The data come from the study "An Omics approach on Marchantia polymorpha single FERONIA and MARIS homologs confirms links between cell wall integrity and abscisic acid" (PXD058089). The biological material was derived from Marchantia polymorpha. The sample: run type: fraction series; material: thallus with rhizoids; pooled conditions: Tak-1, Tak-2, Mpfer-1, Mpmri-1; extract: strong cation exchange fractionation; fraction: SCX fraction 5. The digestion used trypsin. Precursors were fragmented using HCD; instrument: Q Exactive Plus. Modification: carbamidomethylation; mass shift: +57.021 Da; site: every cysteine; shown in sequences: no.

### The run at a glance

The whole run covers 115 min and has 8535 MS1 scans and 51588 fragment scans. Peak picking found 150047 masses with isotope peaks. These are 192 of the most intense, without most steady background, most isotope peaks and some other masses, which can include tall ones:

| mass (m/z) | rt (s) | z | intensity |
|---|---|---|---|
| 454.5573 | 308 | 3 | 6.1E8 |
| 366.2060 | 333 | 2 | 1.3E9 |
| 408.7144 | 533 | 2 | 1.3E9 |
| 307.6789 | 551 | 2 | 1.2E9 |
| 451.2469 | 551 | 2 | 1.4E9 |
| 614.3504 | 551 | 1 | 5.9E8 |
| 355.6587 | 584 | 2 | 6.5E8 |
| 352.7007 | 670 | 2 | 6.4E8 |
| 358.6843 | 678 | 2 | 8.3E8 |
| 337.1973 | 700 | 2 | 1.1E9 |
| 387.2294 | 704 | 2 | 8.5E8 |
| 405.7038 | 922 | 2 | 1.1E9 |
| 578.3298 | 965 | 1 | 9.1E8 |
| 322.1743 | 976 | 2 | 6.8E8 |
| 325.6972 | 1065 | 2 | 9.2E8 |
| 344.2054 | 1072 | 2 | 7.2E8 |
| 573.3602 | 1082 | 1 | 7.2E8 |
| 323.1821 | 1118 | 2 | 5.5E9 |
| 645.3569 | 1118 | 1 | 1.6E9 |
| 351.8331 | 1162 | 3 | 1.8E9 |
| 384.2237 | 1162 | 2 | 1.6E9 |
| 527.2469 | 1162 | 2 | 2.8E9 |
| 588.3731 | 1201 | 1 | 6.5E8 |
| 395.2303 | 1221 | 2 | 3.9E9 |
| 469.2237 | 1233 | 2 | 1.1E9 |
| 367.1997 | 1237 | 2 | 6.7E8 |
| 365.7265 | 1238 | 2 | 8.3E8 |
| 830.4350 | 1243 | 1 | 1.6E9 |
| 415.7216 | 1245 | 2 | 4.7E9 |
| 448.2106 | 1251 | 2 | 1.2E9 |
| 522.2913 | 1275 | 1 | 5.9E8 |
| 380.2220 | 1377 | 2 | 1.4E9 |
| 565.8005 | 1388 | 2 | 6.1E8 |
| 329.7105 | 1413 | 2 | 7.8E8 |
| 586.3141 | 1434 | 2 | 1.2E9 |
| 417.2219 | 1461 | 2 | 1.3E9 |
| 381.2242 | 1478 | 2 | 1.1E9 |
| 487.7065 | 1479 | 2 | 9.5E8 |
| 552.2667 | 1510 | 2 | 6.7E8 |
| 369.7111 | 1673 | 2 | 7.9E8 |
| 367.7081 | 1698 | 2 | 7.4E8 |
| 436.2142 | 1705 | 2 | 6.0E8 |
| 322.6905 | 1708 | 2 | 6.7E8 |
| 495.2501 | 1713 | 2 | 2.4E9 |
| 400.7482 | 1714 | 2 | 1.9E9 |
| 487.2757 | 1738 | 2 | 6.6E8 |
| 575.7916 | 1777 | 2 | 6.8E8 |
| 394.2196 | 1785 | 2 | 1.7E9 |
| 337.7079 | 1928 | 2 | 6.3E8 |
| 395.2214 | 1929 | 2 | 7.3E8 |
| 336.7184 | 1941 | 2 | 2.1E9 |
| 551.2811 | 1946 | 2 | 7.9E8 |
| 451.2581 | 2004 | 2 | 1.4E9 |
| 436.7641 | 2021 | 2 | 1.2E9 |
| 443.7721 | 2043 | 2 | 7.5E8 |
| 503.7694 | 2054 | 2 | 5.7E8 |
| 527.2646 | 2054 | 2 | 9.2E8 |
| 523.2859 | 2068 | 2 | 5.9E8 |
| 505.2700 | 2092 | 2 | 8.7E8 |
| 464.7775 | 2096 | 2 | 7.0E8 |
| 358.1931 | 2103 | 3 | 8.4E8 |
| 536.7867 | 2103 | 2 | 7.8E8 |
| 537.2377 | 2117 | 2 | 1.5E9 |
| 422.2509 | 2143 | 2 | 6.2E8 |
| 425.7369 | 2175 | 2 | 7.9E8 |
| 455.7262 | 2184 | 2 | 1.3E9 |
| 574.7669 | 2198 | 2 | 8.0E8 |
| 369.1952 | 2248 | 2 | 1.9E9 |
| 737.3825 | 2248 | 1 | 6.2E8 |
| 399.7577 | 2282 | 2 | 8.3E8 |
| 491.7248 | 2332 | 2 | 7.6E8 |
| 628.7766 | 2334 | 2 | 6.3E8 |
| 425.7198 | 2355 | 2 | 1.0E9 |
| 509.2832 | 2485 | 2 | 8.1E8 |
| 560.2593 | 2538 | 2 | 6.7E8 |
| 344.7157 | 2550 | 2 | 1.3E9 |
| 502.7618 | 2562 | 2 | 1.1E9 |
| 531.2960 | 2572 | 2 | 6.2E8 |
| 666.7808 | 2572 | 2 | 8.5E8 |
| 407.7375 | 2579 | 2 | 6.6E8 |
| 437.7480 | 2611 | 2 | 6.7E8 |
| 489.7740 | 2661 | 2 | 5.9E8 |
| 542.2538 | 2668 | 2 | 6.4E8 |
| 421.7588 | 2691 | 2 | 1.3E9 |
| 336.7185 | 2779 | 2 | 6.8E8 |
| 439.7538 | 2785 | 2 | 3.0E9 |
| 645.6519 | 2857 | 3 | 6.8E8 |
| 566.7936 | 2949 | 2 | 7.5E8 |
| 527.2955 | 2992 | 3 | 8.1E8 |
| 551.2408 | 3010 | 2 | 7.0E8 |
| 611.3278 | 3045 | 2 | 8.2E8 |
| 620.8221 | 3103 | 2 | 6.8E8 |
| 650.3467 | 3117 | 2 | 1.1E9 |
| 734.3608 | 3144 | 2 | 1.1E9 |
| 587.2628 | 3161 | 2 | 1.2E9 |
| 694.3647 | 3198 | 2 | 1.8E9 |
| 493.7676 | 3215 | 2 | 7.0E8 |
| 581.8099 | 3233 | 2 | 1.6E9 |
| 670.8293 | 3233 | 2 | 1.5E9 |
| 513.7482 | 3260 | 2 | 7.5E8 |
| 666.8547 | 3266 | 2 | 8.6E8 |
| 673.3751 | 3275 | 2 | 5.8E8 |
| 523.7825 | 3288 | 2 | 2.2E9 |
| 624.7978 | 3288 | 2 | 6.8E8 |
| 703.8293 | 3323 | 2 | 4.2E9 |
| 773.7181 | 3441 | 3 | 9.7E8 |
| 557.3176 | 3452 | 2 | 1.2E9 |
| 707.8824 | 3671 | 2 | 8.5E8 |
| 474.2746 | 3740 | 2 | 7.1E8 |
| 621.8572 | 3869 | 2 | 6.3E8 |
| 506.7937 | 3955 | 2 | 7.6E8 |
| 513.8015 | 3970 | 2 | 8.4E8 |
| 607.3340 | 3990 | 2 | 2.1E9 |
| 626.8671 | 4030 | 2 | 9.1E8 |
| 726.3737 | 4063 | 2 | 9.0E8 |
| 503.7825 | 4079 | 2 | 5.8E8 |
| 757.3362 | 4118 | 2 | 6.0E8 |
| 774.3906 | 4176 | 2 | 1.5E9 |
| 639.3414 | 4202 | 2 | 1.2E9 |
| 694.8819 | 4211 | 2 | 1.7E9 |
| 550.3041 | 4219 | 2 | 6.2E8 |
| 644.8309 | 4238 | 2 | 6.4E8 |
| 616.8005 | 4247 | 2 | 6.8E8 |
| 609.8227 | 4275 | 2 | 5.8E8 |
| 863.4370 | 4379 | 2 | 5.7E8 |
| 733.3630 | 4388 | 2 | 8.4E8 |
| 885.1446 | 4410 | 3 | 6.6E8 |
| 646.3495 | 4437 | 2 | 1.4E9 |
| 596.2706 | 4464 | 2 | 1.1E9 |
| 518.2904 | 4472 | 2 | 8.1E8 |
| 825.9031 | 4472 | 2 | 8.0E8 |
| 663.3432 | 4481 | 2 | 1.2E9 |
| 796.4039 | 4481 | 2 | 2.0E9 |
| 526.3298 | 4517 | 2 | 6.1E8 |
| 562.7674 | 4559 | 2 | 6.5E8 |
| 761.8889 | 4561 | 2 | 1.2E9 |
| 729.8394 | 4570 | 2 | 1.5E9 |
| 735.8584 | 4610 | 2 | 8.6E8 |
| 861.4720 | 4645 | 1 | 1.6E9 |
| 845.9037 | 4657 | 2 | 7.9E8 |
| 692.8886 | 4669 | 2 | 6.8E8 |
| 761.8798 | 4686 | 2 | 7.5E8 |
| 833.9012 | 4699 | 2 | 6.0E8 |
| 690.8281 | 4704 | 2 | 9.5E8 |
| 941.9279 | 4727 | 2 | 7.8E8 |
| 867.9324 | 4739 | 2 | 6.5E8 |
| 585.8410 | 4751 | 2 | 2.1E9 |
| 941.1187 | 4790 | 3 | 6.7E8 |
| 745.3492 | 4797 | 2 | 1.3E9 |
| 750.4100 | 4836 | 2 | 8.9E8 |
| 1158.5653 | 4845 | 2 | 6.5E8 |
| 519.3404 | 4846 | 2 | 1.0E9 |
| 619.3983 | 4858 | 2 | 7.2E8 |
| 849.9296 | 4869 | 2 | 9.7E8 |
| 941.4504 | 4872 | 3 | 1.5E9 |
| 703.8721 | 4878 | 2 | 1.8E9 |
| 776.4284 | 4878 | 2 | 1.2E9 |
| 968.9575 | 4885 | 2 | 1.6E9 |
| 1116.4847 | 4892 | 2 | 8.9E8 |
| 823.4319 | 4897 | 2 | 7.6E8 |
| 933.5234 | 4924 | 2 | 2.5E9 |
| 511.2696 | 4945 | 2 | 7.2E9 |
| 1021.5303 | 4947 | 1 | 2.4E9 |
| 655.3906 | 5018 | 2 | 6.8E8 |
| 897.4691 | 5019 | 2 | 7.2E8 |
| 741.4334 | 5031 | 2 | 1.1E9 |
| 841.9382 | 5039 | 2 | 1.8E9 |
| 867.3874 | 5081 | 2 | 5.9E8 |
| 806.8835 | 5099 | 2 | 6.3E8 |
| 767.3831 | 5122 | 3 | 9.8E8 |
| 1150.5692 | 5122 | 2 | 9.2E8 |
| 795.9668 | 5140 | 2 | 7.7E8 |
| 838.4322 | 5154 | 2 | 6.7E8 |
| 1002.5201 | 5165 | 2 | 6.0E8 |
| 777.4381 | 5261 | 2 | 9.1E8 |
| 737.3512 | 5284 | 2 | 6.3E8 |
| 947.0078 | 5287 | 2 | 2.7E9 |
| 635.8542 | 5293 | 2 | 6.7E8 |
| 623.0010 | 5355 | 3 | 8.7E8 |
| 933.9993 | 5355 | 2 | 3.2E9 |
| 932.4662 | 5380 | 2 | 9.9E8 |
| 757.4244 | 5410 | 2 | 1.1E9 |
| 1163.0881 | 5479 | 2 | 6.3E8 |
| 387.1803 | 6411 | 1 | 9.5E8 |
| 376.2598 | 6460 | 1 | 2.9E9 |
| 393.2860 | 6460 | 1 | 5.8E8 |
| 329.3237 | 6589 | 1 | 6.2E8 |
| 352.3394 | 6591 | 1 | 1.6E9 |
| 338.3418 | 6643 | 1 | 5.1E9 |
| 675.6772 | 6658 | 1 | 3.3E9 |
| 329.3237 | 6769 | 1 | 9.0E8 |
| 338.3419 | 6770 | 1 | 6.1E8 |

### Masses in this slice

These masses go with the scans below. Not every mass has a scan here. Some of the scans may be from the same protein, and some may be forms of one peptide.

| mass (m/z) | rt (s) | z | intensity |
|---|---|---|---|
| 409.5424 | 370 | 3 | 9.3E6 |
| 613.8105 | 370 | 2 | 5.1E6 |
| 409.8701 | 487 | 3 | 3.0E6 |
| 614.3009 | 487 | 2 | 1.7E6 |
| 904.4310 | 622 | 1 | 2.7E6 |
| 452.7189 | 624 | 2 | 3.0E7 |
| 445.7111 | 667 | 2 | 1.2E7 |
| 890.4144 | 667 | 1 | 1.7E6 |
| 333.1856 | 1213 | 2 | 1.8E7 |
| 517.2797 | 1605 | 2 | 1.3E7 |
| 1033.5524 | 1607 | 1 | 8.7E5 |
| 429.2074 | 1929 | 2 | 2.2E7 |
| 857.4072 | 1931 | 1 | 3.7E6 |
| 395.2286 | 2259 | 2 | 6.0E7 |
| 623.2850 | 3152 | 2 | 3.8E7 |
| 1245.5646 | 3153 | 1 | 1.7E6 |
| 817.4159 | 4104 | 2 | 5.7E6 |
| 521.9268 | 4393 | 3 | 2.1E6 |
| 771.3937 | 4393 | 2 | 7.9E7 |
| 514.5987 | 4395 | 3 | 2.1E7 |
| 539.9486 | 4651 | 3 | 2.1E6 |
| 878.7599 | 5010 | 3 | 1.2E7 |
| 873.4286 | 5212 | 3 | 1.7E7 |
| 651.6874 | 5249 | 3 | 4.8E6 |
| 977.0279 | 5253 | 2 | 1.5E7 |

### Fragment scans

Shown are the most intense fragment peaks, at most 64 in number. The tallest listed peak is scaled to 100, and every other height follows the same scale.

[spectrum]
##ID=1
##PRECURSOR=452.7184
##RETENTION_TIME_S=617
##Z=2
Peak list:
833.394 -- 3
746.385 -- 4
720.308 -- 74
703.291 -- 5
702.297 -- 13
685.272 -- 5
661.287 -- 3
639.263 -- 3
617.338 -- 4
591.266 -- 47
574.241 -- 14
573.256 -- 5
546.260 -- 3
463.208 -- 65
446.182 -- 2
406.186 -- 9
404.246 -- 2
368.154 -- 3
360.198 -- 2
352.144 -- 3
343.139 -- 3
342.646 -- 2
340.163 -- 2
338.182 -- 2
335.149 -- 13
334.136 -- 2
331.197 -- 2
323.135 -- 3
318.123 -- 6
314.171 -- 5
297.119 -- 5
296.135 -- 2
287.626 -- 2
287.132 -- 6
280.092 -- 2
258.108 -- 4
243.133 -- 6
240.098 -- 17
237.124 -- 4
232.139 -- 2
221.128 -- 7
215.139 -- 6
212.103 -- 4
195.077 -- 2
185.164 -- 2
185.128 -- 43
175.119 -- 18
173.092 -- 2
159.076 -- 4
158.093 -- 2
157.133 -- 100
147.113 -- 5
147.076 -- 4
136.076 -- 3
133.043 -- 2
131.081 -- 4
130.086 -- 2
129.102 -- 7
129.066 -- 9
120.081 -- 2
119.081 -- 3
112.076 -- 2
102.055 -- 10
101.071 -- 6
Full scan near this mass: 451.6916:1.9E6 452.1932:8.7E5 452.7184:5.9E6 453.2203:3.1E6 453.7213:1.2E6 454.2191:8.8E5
Interpreted peaks: 175.119 is y1; 335.149 is y2; 406.186 is y3; 463.208 is y4; 591.266 is y5; 296.135 is y5²⁺; 720.308 is y6; 833.394 is y7; 185.128 is b2; 314.171 is b3; 158.093 is y1-NH3; 318.123 is y2-NH3; 446.182 is y4-NH3; 574.241 is y5-NH3; 287.626 is y5-NH3²⁺; 702.297 is y6-H2O; 352.144 is y6-NH3²⁺; 157.133 is a2; 129.066 is internal-GA; 215.139 is internal-LE-CO; 240.098 is internal-EQ-H2O; 243.133 is internal-LE; 258.108 is internal-EQ; 101.071 is immonium Q; 102.055 is immonium E; 133.043 is immonium C(cam)
Rank 1: ALEQGACR (confidence 99%)
Protein: Uncharacterized protein (AXG93_399s1250, A0A176WL04)

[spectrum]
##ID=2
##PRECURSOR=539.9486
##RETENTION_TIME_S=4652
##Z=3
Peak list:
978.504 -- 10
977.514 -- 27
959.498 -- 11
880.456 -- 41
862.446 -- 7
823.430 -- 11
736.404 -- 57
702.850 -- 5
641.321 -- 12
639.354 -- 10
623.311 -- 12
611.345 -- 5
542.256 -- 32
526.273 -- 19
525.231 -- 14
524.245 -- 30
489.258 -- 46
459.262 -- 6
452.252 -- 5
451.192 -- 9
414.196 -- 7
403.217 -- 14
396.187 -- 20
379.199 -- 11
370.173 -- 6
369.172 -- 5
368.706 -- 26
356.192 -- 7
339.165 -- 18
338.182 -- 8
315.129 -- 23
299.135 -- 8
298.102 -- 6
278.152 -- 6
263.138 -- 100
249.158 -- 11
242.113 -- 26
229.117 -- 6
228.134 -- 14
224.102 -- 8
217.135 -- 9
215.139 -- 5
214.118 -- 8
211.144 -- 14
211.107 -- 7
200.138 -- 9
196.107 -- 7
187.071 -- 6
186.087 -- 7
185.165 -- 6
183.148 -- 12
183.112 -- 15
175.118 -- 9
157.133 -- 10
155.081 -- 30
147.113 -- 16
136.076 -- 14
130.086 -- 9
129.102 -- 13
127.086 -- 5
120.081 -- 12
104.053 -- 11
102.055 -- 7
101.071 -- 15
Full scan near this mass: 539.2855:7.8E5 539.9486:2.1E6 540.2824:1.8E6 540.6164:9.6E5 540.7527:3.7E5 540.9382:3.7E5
Interpreted peaks: 147.113 is y1; 278.152 is y2; 379.199 is y3; 526.273 is y4; 639.354 is y5; 736.404 is y6; 368.706 is y6²⁺; 823.430 is y7; 880.456 is y8; 977.514 is y9; 489.258 is y9²⁺; 228.134 is b2; 356.192 is b3; 542.256 is b5; 641.321 is b6; 129.102 is y1-H2O; 130.086 is y1-NH3; 403.217 is y7-H2O²⁺; 862.446 is y8-H2O; 959.498 is y9-H2O; 211.107 is b2-NH3; 338.182 is b3-H2O; 339.165 is b3-NH3; 396.187 is b4-NH3; 524.245 is b5-H2O; 525.231 is b5-NH3; 623.311 is b6-H2O; 101.071 is a1; 200.138 is a2; 127.086 is internal-PG-CO; 155.081 is internal-PG; 183.148 is internal-PI-CO; 186.087 is internal-QG; 187.071 is internal-GE; 211.144 is internal-PI; 224.102 is internal-PGS-H2O; 229.117 is internal-EV; 242.113 is internal-PGS; 315.129 is internal-QGE; 414.196 is internal-VQGE; 452.252 is internal-PGSPI; 459.262 is internal-PIFT; 102.055 is immonium E; 104.053 is immonium M; 120.081 is immonium F
Rank 1: QVQGEVPGSPIFTMK (confidence 99%)
Protein: Uncharacterized protein (AXG93_399s1250, A0A176WL04)

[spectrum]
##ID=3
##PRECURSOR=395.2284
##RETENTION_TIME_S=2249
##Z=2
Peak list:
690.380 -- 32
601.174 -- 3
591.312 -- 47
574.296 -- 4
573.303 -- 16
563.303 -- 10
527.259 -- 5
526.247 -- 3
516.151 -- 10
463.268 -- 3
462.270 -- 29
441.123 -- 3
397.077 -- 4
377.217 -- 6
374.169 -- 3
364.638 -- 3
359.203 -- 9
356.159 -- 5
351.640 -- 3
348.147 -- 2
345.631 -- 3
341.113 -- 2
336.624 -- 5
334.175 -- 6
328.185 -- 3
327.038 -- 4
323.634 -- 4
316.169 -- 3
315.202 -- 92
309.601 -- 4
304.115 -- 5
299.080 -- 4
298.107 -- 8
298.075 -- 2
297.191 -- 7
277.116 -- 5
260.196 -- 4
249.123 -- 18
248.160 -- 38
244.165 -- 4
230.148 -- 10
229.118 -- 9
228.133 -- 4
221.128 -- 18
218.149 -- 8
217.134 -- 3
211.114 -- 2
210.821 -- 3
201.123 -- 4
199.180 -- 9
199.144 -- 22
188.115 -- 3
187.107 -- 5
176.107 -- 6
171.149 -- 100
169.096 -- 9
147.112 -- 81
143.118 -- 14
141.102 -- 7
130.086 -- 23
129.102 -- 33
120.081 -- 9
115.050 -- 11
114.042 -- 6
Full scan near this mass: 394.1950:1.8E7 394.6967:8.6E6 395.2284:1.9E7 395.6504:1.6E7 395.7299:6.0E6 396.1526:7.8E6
Interpreted peaks: 147.112 is y1; 218.149 is y2; 315.202 is y3; 462.270 is y4; 591.312 is y5; 690.380 is y6; 199.144 is b2; 328.185 is b3; 129.102 is y1-H2O; 130.086 is y1-NH3; 201.123 is y2-NH3; 297.191 is y3-H2O; 573.303 is y5-H2O; 171.149 is a2; 141.102 is internal-PA-CO; 169.096 is internal-PA; 229.118 is internal-VE; 249.123 is internal-EF-CO; 277.116 is internal-EF; 356.159 is internal-EFP-H2O; 374.169 is internal-EFP; 120.081 is immonium F
Rank 1: VVEFPAK (confidence 99%)
Protein: Uncharacterized protein (AXG93_399s1250, A0A176WL04)

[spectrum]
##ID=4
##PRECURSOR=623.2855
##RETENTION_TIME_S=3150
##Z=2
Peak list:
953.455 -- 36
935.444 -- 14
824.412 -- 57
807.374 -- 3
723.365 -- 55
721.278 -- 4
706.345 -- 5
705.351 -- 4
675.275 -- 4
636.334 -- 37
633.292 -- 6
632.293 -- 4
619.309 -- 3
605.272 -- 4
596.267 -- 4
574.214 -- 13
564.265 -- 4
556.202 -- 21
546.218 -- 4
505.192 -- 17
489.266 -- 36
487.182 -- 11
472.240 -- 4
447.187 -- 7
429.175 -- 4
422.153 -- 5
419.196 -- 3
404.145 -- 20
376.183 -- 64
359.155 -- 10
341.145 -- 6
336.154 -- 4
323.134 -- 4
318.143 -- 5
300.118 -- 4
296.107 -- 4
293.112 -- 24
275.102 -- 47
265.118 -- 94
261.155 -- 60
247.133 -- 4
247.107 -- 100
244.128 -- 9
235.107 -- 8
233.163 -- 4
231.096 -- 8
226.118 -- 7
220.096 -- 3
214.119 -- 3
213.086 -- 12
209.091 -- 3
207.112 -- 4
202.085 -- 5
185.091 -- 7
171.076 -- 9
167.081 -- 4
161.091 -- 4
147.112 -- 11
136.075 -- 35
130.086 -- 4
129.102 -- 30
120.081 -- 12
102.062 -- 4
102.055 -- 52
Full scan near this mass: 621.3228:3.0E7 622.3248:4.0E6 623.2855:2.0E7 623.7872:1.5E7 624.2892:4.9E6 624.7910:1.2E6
Interpreted peaks: 147.112 is y1; 261.155 is y2; 376.183 is y3; 489.266 is y4; 636.334 is y5; 723.365 is y6; 824.412 is y7; 953.455 is y8; 293.112 is b2; 422.153 is b3; 129.102 is y1-H2O; 130.086 is y1-NH3; 244.128 is y2-NH3; 359.155 is y3-NH3; 472.240 is y4-NH3; 619.309 is y5-NH3; 705.351 is y6-H2O; 706.345 is y6-NH3; 935.444 is y8-H2O; 275.102 is b2-H2O; 404.145 is b3-H2O; 505.192 is b4-H2O; 102.055 is a1; 265.118 is a2; 207.112 is internal-SF-CO; 213.086 is internal-ET-H2O; 231.096 is internal-ET; 235.107 is internal-SF; 318.143 is internal-TSF-H2O; 336.154 is internal-TSF; 120.081 is immonium F; 136.075 is immonium Y
Rank 1: EYETSFIDNK (confidence 99%)
Protein: Uncharacterized protein (AXG93_399s1250, A0A176WL04)

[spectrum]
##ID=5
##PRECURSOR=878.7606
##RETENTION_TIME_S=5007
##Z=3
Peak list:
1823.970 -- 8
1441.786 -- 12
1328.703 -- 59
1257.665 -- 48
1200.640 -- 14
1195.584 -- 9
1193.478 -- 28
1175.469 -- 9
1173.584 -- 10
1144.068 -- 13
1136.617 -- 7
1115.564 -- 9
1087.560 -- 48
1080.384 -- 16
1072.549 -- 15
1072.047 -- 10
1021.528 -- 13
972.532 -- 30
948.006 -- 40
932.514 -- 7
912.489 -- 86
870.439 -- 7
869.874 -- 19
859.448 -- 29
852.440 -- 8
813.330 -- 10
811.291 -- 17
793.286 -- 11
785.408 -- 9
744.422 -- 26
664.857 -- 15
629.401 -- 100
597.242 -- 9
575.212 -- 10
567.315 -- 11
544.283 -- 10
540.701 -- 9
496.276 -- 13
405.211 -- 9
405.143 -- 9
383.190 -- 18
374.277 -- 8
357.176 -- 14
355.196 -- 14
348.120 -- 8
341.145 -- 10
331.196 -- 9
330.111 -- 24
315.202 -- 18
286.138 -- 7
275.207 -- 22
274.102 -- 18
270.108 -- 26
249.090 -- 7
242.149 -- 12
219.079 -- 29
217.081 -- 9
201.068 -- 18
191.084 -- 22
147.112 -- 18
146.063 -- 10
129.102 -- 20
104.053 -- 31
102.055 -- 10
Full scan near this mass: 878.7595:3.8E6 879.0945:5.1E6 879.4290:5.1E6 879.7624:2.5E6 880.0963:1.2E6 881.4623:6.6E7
Interpreted peaks: 147.112 is y1; 275.207 is y2; 374.277 is y3; 629.401 is y6; 315.202 is y6²⁺; 744.422 is y7; 859.448 is y8; 972.532 is y9; 1087.560 is y10; 544.283 is y10²⁺; 1200.640 is y11; 1257.665 is y12; 1328.703 is y13; 664.857 is y13²⁺; 1441.786 is y14; 1823.970 is y18; 912.489 is y18²⁺; 948.006 is y19²⁺; 1021.528 is y20²⁺; 1072.047 is y21²⁺; 1115.564 is y22²⁺; 1144.068 is y23²⁺; 219.079 is b2; 348.120 is b3; 405.143 is b4; 811.291 is b8; 1080.384 is b11; 1193.478 is b12; 129.102 is y1-H2O; 201.068 is b2-H2O; 330.111 is b3-H2O; 575.212 is b6-H2O; 793.286 is b8-H2O; 1175.469 is b12-H2O; 191.084 is a2; 217.081 is internal-SE; 242.149 is internal-IAG; 249.090 is internal-TM[Oxidation]; 270.108 is internal-PGD; 274.102 is internal-SEG; 286.138 is internal-GDL; 341.145 is internal-APGD; 355.196 is internal-PSAV; 357.176 is internal-AGLD; 383.190 is internal-PGDL; 496.276 is internal-PGDLI; 567.315 is internal-PGDLIA; 102.055 is immonium E; 104.053 is immonium M; 1072.549 is y21²⁺ iso1
Rank 1: MSEGSTM[Oxidation]APGDLIAGLDLDDPSAVKK (confidence 99%)
Protein: Uncharacterized protein (AXG93_399s1250, A0A176WL04)

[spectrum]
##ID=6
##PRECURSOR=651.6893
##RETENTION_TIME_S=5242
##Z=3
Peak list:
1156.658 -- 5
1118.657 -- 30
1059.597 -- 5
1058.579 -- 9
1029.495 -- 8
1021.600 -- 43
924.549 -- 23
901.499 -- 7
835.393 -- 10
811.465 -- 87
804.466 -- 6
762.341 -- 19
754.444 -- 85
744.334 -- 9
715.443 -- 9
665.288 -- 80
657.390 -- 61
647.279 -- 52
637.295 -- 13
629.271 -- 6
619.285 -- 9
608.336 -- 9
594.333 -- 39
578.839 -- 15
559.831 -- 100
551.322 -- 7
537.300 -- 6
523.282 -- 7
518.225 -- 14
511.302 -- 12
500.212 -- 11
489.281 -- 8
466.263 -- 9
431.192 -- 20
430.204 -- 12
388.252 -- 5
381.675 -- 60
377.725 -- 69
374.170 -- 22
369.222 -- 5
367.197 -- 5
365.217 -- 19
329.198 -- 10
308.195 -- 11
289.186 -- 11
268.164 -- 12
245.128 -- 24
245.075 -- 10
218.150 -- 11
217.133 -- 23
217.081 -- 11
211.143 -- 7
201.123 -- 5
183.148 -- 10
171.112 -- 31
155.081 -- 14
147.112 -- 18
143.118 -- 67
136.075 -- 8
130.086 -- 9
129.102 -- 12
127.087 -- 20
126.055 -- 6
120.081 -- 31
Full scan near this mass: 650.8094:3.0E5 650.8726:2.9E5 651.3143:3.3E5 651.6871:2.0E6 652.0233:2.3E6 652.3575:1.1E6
Interpreted peaks: 147.112 is y1; 218.150 is y2; 289.186 is y3; 388.252 is y4; 657.390 is y7; 329.198 is y7²⁺; 754.444 is y8; 377.725 is y8²⁺; 811.465 is y9; 924.549 is y10; 1021.600 is y11; 511.302 is y11²⁺; 1118.657 is y12; 559.831 is y12²⁺; 171.112 is b2; 268.164 is b3; 835.393 is b8; 1029.495 is b10; 129.102 is y1-H2O; 130.086 is y1-NH3; 201.123 is y2-NH3; 551.322 is y12-NH3²⁺; 143.118 is a2; 127.087 is internal-GP-CO; 155.081 is internal-GP; 183.148 is internal-PL-CO; 211.143 is internal-PL; 217.133 is internal-PF-CO; 245.128 is internal-PF; 308.195 is internal-PPL; 365.217 is internal-PPLG; 367.197 is internal-PPTA; 374.170 is internal-PFE; 431.192 is internal-PFEG; 466.263 is internal-PPTAV; 518.225 is internal-PFEGS; 537.300 is internal-PPTAVA; 665.288 is internal-PFEGSF; 120.081 is immonium F
Rank 1: AVPFEGSFPPLGPPTAVAAK (confidence 99%)
Protein: Uncharacterized protein (AXG93_399s1250, A0A176WL04)

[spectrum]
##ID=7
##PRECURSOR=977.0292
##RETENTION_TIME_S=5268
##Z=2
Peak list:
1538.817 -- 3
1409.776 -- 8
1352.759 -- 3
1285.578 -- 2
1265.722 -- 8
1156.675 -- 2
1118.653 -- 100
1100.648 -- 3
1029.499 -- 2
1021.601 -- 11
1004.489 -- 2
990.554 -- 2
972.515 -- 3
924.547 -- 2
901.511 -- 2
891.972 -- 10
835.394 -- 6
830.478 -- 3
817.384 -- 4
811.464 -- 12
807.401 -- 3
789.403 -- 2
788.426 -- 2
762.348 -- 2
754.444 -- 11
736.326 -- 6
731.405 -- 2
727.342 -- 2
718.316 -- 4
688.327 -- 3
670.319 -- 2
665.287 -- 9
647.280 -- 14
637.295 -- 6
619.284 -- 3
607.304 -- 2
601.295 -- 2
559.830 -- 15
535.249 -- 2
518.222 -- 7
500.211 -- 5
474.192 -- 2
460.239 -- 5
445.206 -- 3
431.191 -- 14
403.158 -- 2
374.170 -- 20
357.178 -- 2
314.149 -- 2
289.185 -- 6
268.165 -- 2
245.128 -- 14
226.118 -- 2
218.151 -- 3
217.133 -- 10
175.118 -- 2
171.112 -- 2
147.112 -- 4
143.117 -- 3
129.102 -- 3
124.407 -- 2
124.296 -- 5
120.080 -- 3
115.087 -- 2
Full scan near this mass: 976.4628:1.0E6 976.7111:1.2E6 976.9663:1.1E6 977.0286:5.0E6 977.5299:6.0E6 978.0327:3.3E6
The same neutral mass as scan 6, at another charge and at about the same time. Recurring here: that scan's y2, y3, y8, y9, y10, y11, y12 and y12²⁺.
Interpreted peaks: 147.112 is y1; 218.151 is y2; 289.185 is y3; 754.444 is y8; 811.464 is y9; 924.547 is y10; 1021.601 is y11; 1118.653 is y12; 559.830 is y12²⁺; 1265.722 is y13; 1352.759 is y14; 1409.776 is y15; 1538.817 is y16; 891.972 is y18²⁺; 171.112 is b2; 268.165 is b3; 601.295 is b6; 688.327 is b7; 835.394 is b8; 1029.499 is b10; 129.102 is y1-H2O; 1100.648 is y12-H2O; 670.319 is b7-H2O; 817.384 is b8-H2O; 143.117 is a2; 807.401 is a8; 217.133 is internal-PF-CO; 245.128 is internal-PF; 374.170 is internal-PFE; 431.191 is internal-PFEG; 518.222 is internal-PFEGS; 665.287 is internal-PFEGSF; 120.080 is immonium F
Rank 1: AVPFEGSFPPLGPPTAVAAK (confidence 99%)
Protein: Uncharacterized protein (AXG93_399s1250, A0A176WL04)

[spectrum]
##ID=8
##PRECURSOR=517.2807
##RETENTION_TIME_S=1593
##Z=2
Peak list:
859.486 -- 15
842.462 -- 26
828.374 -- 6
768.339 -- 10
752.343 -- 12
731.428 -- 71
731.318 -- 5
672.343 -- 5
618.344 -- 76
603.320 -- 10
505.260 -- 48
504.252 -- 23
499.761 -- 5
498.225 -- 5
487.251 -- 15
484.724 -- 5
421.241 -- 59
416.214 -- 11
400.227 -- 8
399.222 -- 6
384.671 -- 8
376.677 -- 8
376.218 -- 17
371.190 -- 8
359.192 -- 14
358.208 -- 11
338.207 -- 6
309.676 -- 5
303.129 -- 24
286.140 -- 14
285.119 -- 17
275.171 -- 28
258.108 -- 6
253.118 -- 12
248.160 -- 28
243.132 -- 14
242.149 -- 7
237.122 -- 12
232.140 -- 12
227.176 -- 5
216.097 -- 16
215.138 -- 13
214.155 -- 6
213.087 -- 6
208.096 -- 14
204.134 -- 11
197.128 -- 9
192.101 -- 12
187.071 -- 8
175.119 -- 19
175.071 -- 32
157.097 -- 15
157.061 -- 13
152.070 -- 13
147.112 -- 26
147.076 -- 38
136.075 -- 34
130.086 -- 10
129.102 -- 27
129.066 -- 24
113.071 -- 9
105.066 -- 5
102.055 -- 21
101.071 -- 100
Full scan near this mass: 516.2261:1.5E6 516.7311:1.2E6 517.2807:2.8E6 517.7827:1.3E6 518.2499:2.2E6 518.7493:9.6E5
Interpreted peaks: 147.112 is y1; 248.160 is y2; 376.218 is y3; 505.260 is y4; 618.344 is y5; 309.676 is y5²⁺; 731.428 is y6; 859.486 is y7; 175.071 is b2; 303.129 is b3; 416.214 is b4; 129.102 is y1-H2O; 130.086 is y1-NH3; 358.208 is y3-H2O; 359.192 is y3-NH3; 487.251 is y4-H2O; 842.462 is y7-NH3; 421.241 is y7-H2O²⁺; 157.061 is b2-H2O; 285.119 is b3-H2O; 147.076 is a2; 214.155 is internal-QL-CO; 215.138 is internal-LE-CO; 216.097 is internal-SQ; 227.176 is internal-LL; 242.149 is internal-QL; 243.132 is internal-LE; 258.108 is internal-EQ; 371.190 is internal-LEQ; 101.071 is immonium Q; 102.055 is immonium E
Rank 1: SSQLLEQTK (confidence 99%)
Protein: Uncharacterized protein (AXG93_399s1250, A0A176WL04)

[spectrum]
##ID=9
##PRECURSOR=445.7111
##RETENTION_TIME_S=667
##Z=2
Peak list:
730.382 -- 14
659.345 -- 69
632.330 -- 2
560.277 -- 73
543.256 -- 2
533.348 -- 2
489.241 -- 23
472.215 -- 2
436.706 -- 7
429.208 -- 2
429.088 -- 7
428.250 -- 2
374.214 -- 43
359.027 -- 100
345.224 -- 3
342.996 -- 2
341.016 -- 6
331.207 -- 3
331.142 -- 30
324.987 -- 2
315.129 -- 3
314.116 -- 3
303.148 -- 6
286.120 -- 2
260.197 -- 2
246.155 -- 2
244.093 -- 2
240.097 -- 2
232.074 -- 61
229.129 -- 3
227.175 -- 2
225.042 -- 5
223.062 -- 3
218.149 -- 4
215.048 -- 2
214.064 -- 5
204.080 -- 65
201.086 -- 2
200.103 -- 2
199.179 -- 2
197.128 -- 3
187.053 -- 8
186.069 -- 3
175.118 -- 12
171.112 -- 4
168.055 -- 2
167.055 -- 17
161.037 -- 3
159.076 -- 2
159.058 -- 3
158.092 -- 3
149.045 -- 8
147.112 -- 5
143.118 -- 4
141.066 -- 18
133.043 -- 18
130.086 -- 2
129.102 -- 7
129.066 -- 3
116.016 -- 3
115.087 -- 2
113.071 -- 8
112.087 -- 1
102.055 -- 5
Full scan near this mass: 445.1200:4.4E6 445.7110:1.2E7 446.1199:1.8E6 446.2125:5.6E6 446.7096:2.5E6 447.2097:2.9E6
Interpreted peaks: 175.118 is y1; 246.155 is y2; 374.214 is y4; 489.241 is y5; 560.277 is y6; 659.345 is y7; 730.382 is y8; 232.074 is b2; 331.142 is b3; 158.092 is y1-NH3; 229.129 is y2-NH3; 472.215 is y5-NH3; 543.256 is y6-NH3; 214.064 is b2-H2O; 133.043 is a1; 204.080 is a2; 303.148 is a3; 436.706 is prec-H2O²⁺; 129.066 is internal-GA; 143.118 is internal-AV-CO; 171.112 is internal-AV; 200.103 is internal-GAA; 244.093 is internal-ADG; 315.129 is internal-ADGA; 112.087 is immonium R-NH3
Rank 1: CAVADGAAR (confidence 99%)
Protein: Uncharacterized protein (AXG93_399s1250, A0A176WL04)

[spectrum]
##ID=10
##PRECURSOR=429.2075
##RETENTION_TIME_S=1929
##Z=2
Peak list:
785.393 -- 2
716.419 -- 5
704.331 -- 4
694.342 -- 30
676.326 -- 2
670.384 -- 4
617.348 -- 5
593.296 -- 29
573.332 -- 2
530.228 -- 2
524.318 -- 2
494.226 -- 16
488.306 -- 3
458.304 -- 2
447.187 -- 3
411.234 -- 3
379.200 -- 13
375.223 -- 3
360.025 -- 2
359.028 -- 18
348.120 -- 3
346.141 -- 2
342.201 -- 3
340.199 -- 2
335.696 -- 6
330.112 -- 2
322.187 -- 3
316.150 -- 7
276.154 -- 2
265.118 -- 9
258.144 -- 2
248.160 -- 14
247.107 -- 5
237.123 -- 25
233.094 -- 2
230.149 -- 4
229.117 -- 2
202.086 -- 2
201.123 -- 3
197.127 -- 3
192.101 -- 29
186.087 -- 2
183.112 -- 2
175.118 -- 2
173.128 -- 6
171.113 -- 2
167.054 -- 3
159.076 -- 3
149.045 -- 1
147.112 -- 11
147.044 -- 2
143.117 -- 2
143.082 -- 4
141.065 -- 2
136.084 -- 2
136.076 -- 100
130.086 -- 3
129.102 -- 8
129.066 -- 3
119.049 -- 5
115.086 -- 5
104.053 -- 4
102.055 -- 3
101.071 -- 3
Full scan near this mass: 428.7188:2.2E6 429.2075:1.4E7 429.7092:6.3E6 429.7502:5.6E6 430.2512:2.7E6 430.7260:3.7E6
Interpreted peaks: 147.112 is y1; 248.160 is y2; 379.200 is y3; 494.226 is y4; 593.296 is y5; 694.342 is y6; 265.118 is b2; 129.102 is y1-H2O; 130.086 is y1-NH3; 230.149 is y2-H2O; 676.326 is y6-H2O; 247.107 is b2-H2O; 237.123 is a2; 173.128 is internal-TV-CO; 183.112 is internal-TV-H2O; 201.123 is internal-TV; 233.094 is internal-MT; 316.150 is internal-TVD; 330.112 is internal-DMT-H2O; 346.141 is internal-VDM; 348.120 is internal-DMT; 447.187 is internal-TVDM; 104.053 is immonium M; 136.076 is immonium Y
Rank 1: YTVDMTK (confidence 99%)
Protein: Uncharacterized protein (AXG93_399s1250, A0A176WL04)

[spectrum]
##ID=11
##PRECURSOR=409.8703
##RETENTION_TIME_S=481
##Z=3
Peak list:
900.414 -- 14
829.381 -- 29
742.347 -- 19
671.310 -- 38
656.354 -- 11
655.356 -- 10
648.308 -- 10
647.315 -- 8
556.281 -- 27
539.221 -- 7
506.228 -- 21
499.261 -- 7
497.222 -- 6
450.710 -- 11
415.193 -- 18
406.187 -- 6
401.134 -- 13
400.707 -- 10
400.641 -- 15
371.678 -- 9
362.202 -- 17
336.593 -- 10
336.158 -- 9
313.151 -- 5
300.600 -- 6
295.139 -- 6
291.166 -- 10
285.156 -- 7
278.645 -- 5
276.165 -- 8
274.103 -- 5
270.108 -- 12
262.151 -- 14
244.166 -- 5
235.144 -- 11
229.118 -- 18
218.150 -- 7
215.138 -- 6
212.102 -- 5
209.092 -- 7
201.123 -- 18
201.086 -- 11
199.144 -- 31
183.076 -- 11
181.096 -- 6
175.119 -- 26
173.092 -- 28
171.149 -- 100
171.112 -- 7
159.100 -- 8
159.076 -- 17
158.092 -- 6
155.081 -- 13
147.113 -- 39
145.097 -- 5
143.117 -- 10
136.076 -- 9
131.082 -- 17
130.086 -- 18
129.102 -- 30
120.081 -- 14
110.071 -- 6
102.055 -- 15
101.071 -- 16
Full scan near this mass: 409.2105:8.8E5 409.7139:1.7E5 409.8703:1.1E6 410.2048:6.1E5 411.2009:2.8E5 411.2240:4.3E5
Interpreted peaks: 147.113 is y1; 291.166 is y3; 362.202 is y4; 499.261 is y5; 556.281 is y6; 278.645 is y6²⁺; 671.310 is y7; 336.158 is y7²⁺; 742.347 is y8; 371.678 is y8²⁺; 829.381 is y9; 415.193 is y9²⁺; 900.414 is y10; 450.710 is y10²⁺; 199.144 is b2; 129.102 is y1-H2O; 130.086 is y1-NH3; 173.092 is y4-NH3²⁺; 406.187 is y9-H2O²⁺; 506.228 is y11-H2O²⁺; 171.149 is a2; 131.082 is internal-AS-CO; 159.076 is internal-AS; 183.076 is internal-EA-H2O; 201.086 is internal-EA; 201.123 is internal-VE-CO; 229.118 is internal-VE; 274.103 is internal-SAN[Deamidated]; 102.055 is immonium E; 110.071 is immonium H
Rank 1: VVEASAN[Deamidated]GHAGSK (confidence 99%)
Protein: Uncharacterized protein (AXG93_399s1250, A0A176WL04)

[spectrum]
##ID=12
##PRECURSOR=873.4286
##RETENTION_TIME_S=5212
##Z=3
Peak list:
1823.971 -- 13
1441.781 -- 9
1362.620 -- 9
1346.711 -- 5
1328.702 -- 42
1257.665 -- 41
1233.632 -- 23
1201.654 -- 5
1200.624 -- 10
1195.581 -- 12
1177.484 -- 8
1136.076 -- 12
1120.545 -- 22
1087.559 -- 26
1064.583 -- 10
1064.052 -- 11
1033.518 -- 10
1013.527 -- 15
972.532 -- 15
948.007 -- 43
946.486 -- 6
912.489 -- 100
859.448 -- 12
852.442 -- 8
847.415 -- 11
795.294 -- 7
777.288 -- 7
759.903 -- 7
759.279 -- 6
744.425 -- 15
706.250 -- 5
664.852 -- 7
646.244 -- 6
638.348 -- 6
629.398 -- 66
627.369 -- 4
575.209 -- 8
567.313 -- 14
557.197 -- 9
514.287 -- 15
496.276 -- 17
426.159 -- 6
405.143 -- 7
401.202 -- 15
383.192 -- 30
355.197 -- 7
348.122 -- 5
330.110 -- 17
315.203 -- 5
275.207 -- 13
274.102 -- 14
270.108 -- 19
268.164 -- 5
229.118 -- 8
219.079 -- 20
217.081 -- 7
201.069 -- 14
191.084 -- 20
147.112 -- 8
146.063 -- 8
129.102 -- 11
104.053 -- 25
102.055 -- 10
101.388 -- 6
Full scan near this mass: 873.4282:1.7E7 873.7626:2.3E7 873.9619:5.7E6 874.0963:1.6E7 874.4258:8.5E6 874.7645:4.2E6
Relative to scan 5, the neutral mass is about 16.00 Da lighter. Shared peaks include scan 5's y10, y12, y13, y13²⁺, y14, y18, y18²⁺ and y19²⁺. Shifted by that mass, divided by the ion's charge: that scan's b8 to 795.294, b12 to 1177.484, y20²⁺ to 1013.527, y21²⁺ to 1064.052, y23²⁺ to 1136.076.
Interpreted peaks: 147.112 is y1; 275.207 is y2; 629.398 is y6; 315.203 is y6²⁺; 744.425 is y7; 859.448 is y8; 972.532 is y9; 1087.559 is y10; 1257.665 is y12; 1328.702 is y13; 664.852 is y13²⁺; 1441.781 is y14; 1823.971 is y18; 912.489 is y18²⁺; 948.007 is y19²⁺; 1013.527 is y20²⁺; 1064.052 is y21²⁺; 1136.076 is y23²⁺; 219.079 is b2; 348.122 is b3; 405.143 is b4; 795.294 is b8; 1177.484 is b12; 129.102 is y1-H2O; 201.069 is b2-H2O; 330.110 is b3-H2O; 575.209 is b6-H2O; 706.250 is b7-H2O; 777.288 is b8-H2O; 191.084 is a2; 217.081 is internal-SE; 270.108 is internal-PGD; 274.102 is internal-SEG; 355.197 is internal-PSAV; 383.192 is internal-PGDL; 496.276 is internal-PGDLI; 567.313 is internal-PGDLIA; 102.055 is immonium E; 104.053 is immonium M
Rank 1: MSEGSTMAPGDLIAGLDLDDPSAVKK (confidence 99%)
Protein: Uncharacterized protein (AXG93_399s1250, A0A176WL04)
Probable second peptide in the scan: DLTAILSSVGAEADKEK [z=2] - 229.118 is b2; 401.202 is b4; 514.287 is b5; 627.369 is b6; 847.415 is y8; 946.486 is y9; 1033.518 is y10; 1120.545 is y11; 1233.632 is y12; 1346.711 is y13

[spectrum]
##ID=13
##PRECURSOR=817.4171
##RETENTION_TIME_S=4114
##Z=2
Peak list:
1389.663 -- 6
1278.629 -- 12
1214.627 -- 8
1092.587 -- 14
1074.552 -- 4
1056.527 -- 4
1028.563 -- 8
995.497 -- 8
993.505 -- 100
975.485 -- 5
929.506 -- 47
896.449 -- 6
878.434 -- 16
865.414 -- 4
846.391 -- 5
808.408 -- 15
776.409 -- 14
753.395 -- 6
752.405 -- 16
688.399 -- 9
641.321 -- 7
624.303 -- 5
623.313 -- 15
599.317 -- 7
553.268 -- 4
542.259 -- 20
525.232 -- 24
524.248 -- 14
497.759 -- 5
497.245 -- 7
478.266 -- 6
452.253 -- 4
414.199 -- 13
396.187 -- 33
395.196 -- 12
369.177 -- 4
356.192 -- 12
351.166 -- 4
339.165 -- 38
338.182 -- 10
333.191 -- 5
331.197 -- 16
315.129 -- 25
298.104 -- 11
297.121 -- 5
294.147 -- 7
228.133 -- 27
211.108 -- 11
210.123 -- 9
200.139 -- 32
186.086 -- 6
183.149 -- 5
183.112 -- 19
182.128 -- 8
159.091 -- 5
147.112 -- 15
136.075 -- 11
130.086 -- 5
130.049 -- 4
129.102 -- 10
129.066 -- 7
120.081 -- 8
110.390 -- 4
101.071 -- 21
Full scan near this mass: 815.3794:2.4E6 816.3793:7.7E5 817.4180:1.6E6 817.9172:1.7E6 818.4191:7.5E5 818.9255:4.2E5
Compared with scan 2, this peptide measures about 16.00 Da heavier. The peaks in common include scan 2's b2, b3, b5, b6 and y1. Moved by the same mass: that scan's y2 to 294.147, y3 to 395.196, y6 to 752.405, y8 to 896.449, y9 to 993.505.
Interpreted peaks: 147.112 is y1; 294.147 is y2; 395.196 is y3; 752.405 is y6; 896.449 is y8; 993.505 is y9; 1278.629 is y12; 753.395 is y14²⁺; 228.133 is b2; 356.192 is b3; 542.259 is b5; 641.321 is b6; 1092.587 is b11; 129.102 is y1-H2O; 130.086 is y1-NH3; 331.197 is y3-CH4SO; 478.266 is y4-CH4SO; 688.399 is y6-CH4SO; 878.434 is y8-H2O; 929.506 is y9-CH4SO; 975.485 is y9-H2O; 1389.663 is y13-NH3; 210.123 is b2-H2O; 211.108 is b2-NH3; 338.182 is b3-H2O; 339.165 is b3-NH3; 396.187 is b4-NH3; 524.248 is b5-H2O; 525.232 is b5-NH3; 623.313 is b6-H2O; 624.303 is b6-NH3; 865.414 is b9-NH3; 1074.552 is b11-H2O; 101.071 is a1; 200.139 is a2; 808.408 is prec-H2O²⁺; 186.086 is internal-QG; 297.121 is internal-QGE-H2O; 315.129 is internal-QGE; 414.199 is internal-VQGE; 452.253 is internal-PGSPI; 599.317 is internal-PGSPIF; 120.081 is immonium F
Rank 1: QVQGEVPGSPIFTM[Oxidation]K (confidence 99%)
Protein: Uncharacterized protein (AXG93_399s1250, A0A176WL04)

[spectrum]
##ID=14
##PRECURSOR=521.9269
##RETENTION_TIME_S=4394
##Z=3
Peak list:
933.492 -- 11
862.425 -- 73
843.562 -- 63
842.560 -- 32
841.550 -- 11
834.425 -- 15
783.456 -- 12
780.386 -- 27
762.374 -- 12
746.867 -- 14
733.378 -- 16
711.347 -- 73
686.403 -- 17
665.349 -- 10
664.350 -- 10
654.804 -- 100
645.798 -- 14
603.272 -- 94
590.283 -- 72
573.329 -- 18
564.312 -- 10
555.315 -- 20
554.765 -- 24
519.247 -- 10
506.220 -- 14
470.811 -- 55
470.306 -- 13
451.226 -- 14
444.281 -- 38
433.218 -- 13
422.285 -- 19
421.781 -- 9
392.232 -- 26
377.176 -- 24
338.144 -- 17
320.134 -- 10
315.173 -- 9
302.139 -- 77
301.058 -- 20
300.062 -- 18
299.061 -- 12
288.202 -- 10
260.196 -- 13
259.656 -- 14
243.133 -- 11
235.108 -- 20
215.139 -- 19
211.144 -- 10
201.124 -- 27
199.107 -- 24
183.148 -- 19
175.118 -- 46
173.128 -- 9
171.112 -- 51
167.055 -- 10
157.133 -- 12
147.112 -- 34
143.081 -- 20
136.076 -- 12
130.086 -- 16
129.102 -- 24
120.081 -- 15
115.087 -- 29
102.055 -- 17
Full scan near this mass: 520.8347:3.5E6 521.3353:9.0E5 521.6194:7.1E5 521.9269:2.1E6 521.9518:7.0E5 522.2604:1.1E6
Interpreted peaks: 175.118 is y1; 377.176 is y3; 506.220 is y4; 603.272 is y5; 302.139 is y5²⁺; 519.247 is y9²⁺; 554.765 is y10²⁺; 590.283 is y11²⁺; 654.804 is y12²⁺; 711.347 is y13²⁺; 746.867 is y14²⁺; 143.081 is b2; 862.425 is b9; 645.798 is y12-H2O²⁺; 115.087 is a2; 215.139 is internal-IE-CO; 243.133 is internal-IE; 102.055 is immonium E
Rank 1: AAIEAAIAEVPESDR and a sodium ion in place of a proton (+21.982 Da), position not fixed by the fragments (confidence 90%)
Protein: Uncharacterized protein (AXG93_399s1250, A0A176WL04)

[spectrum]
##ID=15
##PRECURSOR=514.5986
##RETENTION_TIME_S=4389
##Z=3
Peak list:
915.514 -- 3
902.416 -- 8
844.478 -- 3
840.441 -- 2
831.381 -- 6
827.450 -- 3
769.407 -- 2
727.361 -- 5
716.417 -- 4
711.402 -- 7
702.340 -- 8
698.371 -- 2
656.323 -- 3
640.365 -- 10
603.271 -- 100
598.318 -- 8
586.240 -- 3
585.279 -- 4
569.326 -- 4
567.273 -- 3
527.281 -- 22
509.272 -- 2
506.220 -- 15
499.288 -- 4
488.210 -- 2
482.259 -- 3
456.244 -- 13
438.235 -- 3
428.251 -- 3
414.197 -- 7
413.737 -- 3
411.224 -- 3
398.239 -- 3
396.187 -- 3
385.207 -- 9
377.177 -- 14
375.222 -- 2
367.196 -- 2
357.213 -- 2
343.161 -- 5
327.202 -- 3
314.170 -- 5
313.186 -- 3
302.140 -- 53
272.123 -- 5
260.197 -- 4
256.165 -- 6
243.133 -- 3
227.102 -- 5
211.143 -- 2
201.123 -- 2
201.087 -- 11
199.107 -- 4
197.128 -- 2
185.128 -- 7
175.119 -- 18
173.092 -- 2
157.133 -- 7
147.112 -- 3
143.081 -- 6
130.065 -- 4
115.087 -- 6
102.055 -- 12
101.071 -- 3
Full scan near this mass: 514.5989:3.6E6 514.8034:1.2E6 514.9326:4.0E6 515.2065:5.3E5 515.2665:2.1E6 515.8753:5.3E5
Relative to scan 14, this peptide measures about 21.98 Da lighter. Shared peaks include scan 14's b2, y1, y3, y4, y5 and y5²⁺. Shifted by that mass: that scan's b9 to 840.441.
Interpreted peaks: 175.119 is y1; 377.177 is y3; 506.220 is y4; 603.271 is y5; 302.140 is y5²⁺; 702.340 is y6; 831.381 is y7; 902.416 is y8; 143.081 is b2; 256.165 is b3; 385.207 is b4; 456.244 is b5; 527.281 is b6; 640.365 is b7; 711.402 is b8; 840.441 is b9; 488.210 is y4-H2O; 586.240 is y5-NH3; 343.161 is y6-NH3²⁺; 727.361 is y14-NH3²⁺; 367.196 is b4-H2O; 438.235 is b5-H2O; 509.272 is b6-H2O; 115.087 is a2; 357.213 is a4; 428.251 is a5; 499.288 is a6; 173.092 is internal-EA-CO; 197.128 is internal-VP; 199.107 is internal-PE-CO; 201.087 is internal-EA; 227.102 is internal-PE; 243.133 is internal-IE; 272.123 is internal-EAA; 314.170 is internal-AIE; 327.202 is internal-AAIA; 102.055 is immonium E
Rank 1: AAIEAAIAEVPESDR (confidence 99%)
Protein: Uncharacterized protein (AXG93_399s1250, A0A176WL04)
Probable second peptide in the scan: LAQIDIDIK [z=2] - 147.112 is y1; 185.128 is b2; 260.197 is y2; 313.186 is b3; 375.222 is y3; 716.417 is y6; 769.407 is b7; 844.478 is y7; 915.514 is y8

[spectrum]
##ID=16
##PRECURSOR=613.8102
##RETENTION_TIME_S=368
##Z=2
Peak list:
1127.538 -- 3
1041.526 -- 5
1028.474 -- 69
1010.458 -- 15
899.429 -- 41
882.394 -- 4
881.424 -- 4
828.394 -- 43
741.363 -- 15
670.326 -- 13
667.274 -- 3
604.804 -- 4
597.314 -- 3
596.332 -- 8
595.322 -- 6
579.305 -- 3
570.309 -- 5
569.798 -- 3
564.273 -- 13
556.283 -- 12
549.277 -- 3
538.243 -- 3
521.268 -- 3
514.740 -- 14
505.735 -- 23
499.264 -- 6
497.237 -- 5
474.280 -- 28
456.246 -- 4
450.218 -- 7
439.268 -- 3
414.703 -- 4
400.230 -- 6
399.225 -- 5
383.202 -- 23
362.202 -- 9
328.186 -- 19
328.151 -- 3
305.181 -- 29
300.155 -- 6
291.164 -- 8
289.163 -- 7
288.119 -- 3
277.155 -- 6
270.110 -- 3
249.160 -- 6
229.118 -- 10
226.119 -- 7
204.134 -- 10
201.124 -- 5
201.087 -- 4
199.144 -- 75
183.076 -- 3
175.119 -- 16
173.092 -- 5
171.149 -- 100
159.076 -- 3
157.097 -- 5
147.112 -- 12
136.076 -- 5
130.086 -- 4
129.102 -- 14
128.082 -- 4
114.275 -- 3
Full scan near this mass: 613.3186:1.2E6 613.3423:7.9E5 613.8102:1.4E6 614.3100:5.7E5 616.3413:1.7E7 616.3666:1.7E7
Compared with scan 11, this peptide measures about 0.98 Da lighter. The peaks in common include that scan's b2, y1, y3, y4, y5 and y6. Shifted by that mass, divided by the ion's charge: scan 11's y7 to 670.326, y8 to 741.363, y9 to 828.394, y9²⁺ to 414.703, y10 to 899.429.
Interpreted peaks: 147.112 is y1; 291.164 is y3; 362.202 is y4; 499.264 is y5; 556.283 is y6; 670.326 is y7; 741.363 is y8; 828.394 is y9; 414.703 is y9²⁺; 899.429 is y10; 450.218 is y10²⁺; 1028.474 is y11; 514.740 is y11²⁺; 1127.538 is y12; 564.273 is y12²⁺; 199.144 is b2; 328.186 is b3; 399.225 is b4; 497.237 is b11²⁺; 129.102 is y1-H2O; 130.086 is y1-NH3; 881.424 is y10-H2O; 1010.458 is y11-H2O; 505.735 is y11-H2O²⁺; 171.149 is a2; 604.804 is prec-H2O²⁺; 159.076 is internal-AS; 173.092 is internal-EA-CO; 183.076 is internal-EA-H2O; 201.087 is internal-EA; 201.124 is internal-VE-CO; 229.118 is internal-VE; 270.110 is internal-EAS-H2O; 288.119 is internal-EAS; 300.155 is internal-VEA
Rank 1: VVEASANGHAGSK (confidence 99%)
Protein: Uncharacterized protein (AXG93_399s1250, A0A176WL04)

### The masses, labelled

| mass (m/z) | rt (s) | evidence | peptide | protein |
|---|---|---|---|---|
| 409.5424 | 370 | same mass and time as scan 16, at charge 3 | VVEASANGHAGSK | Uncharacterized protein (A0A176WL04) |
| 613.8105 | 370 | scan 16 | VVEASANGHAGSK | Uncharacterized protein (A0A176WL04) |
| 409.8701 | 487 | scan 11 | VVEASAN[Deamidated]GHAGSK | Uncharacterized protein (A0A176WL04) |
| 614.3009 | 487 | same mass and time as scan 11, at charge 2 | VVEASAN[Deamidated]GHAGSK | Uncharacterized protein (A0A176WL04) |
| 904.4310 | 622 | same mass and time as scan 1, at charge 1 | ALEQGACR | Uncharacterized protein (A0A176WL04) |
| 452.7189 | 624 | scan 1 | ALEQGACR | Uncharacterized protein (A0A176WL04) |
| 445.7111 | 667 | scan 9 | CAVADGAAR | Uncharacterized protein (A0A176WL04) |
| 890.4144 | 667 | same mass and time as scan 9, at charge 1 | CAVADGAAR | Uncharacterized protein (A0A176WL04) |
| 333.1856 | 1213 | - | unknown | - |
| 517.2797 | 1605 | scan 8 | SSQLLEQTK | Uncharacterized protein (A0A176WL04) |
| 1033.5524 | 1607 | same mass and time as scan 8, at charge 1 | SSQLLEQTK | Uncharacterized protein (A0A176WL04) |
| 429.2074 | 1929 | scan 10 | YTVDMTK | Uncharacterized protein (A0A176WL04) |
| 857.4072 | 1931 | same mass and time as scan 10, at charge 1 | YTVDMTK | Uncharacterized protein (A0A176WL04) |
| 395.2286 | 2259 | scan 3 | VVEFPAK | Uncharacterized protein (A0A176WL04) |
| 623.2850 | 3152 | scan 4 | EYETSFIDNK | Uncharacterized protein (A0A176WL04) |
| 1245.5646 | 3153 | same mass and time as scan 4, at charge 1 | EYETSFIDNK | Uncharacterized protein (A0A176WL04) |
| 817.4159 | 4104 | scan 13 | QVQGEVPGSPIFTM[Oxidation]K | Uncharacterized protein (A0A176WL04) |
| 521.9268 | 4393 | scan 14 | AAIEAAIAEVPESDR, carrying a sodium ion in place of a proton (+21.982 Da) at an undetermined site | Uncharacterized protein (A0A176WL04) |
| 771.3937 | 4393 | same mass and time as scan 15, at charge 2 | AAIEAAIAEVPESDR | Uncharacterized protein (A0A176WL04) |
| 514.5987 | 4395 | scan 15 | AAIEAAIAEVPESDR | Uncharacterized protein (A0A176WL04) |
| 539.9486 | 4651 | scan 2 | QVQGEVPGSPIFTMK | Uncharacterized protein (A0A176WL04) |
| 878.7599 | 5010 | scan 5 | MSEGSTM[Oxidation]APGDLIAGLDLDDPSAVKK | Uncharacterized protein (A0A176WL04) |
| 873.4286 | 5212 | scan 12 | MSEGSTMAPGDLIAGLDLDDPSAVKK | Uncharacterized protein (A0A176WL04) |
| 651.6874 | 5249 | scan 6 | AVPFEGSFPPLGPPTAVAAK | Uncharacterized protein (A0A176WL04) |
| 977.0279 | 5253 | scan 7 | AVPFEGSFPPLGPPTAVAAK | Uncharacterized protein (A0A176WL04) |

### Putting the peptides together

- Scans 1, 2, 3, 4, 5, 6, 7, 8, 9, 10, 11, 12, 13, 14, 15 and 16: 11 peptides of Uncharacterized protein (AXG93_399s1250, A0A176WL04). These scans cover residues 2-14, 248-262, 315-322, 603-609, 725-770, 775-783, 839-855, 859-873 and 993-1001 of its 2243 residues.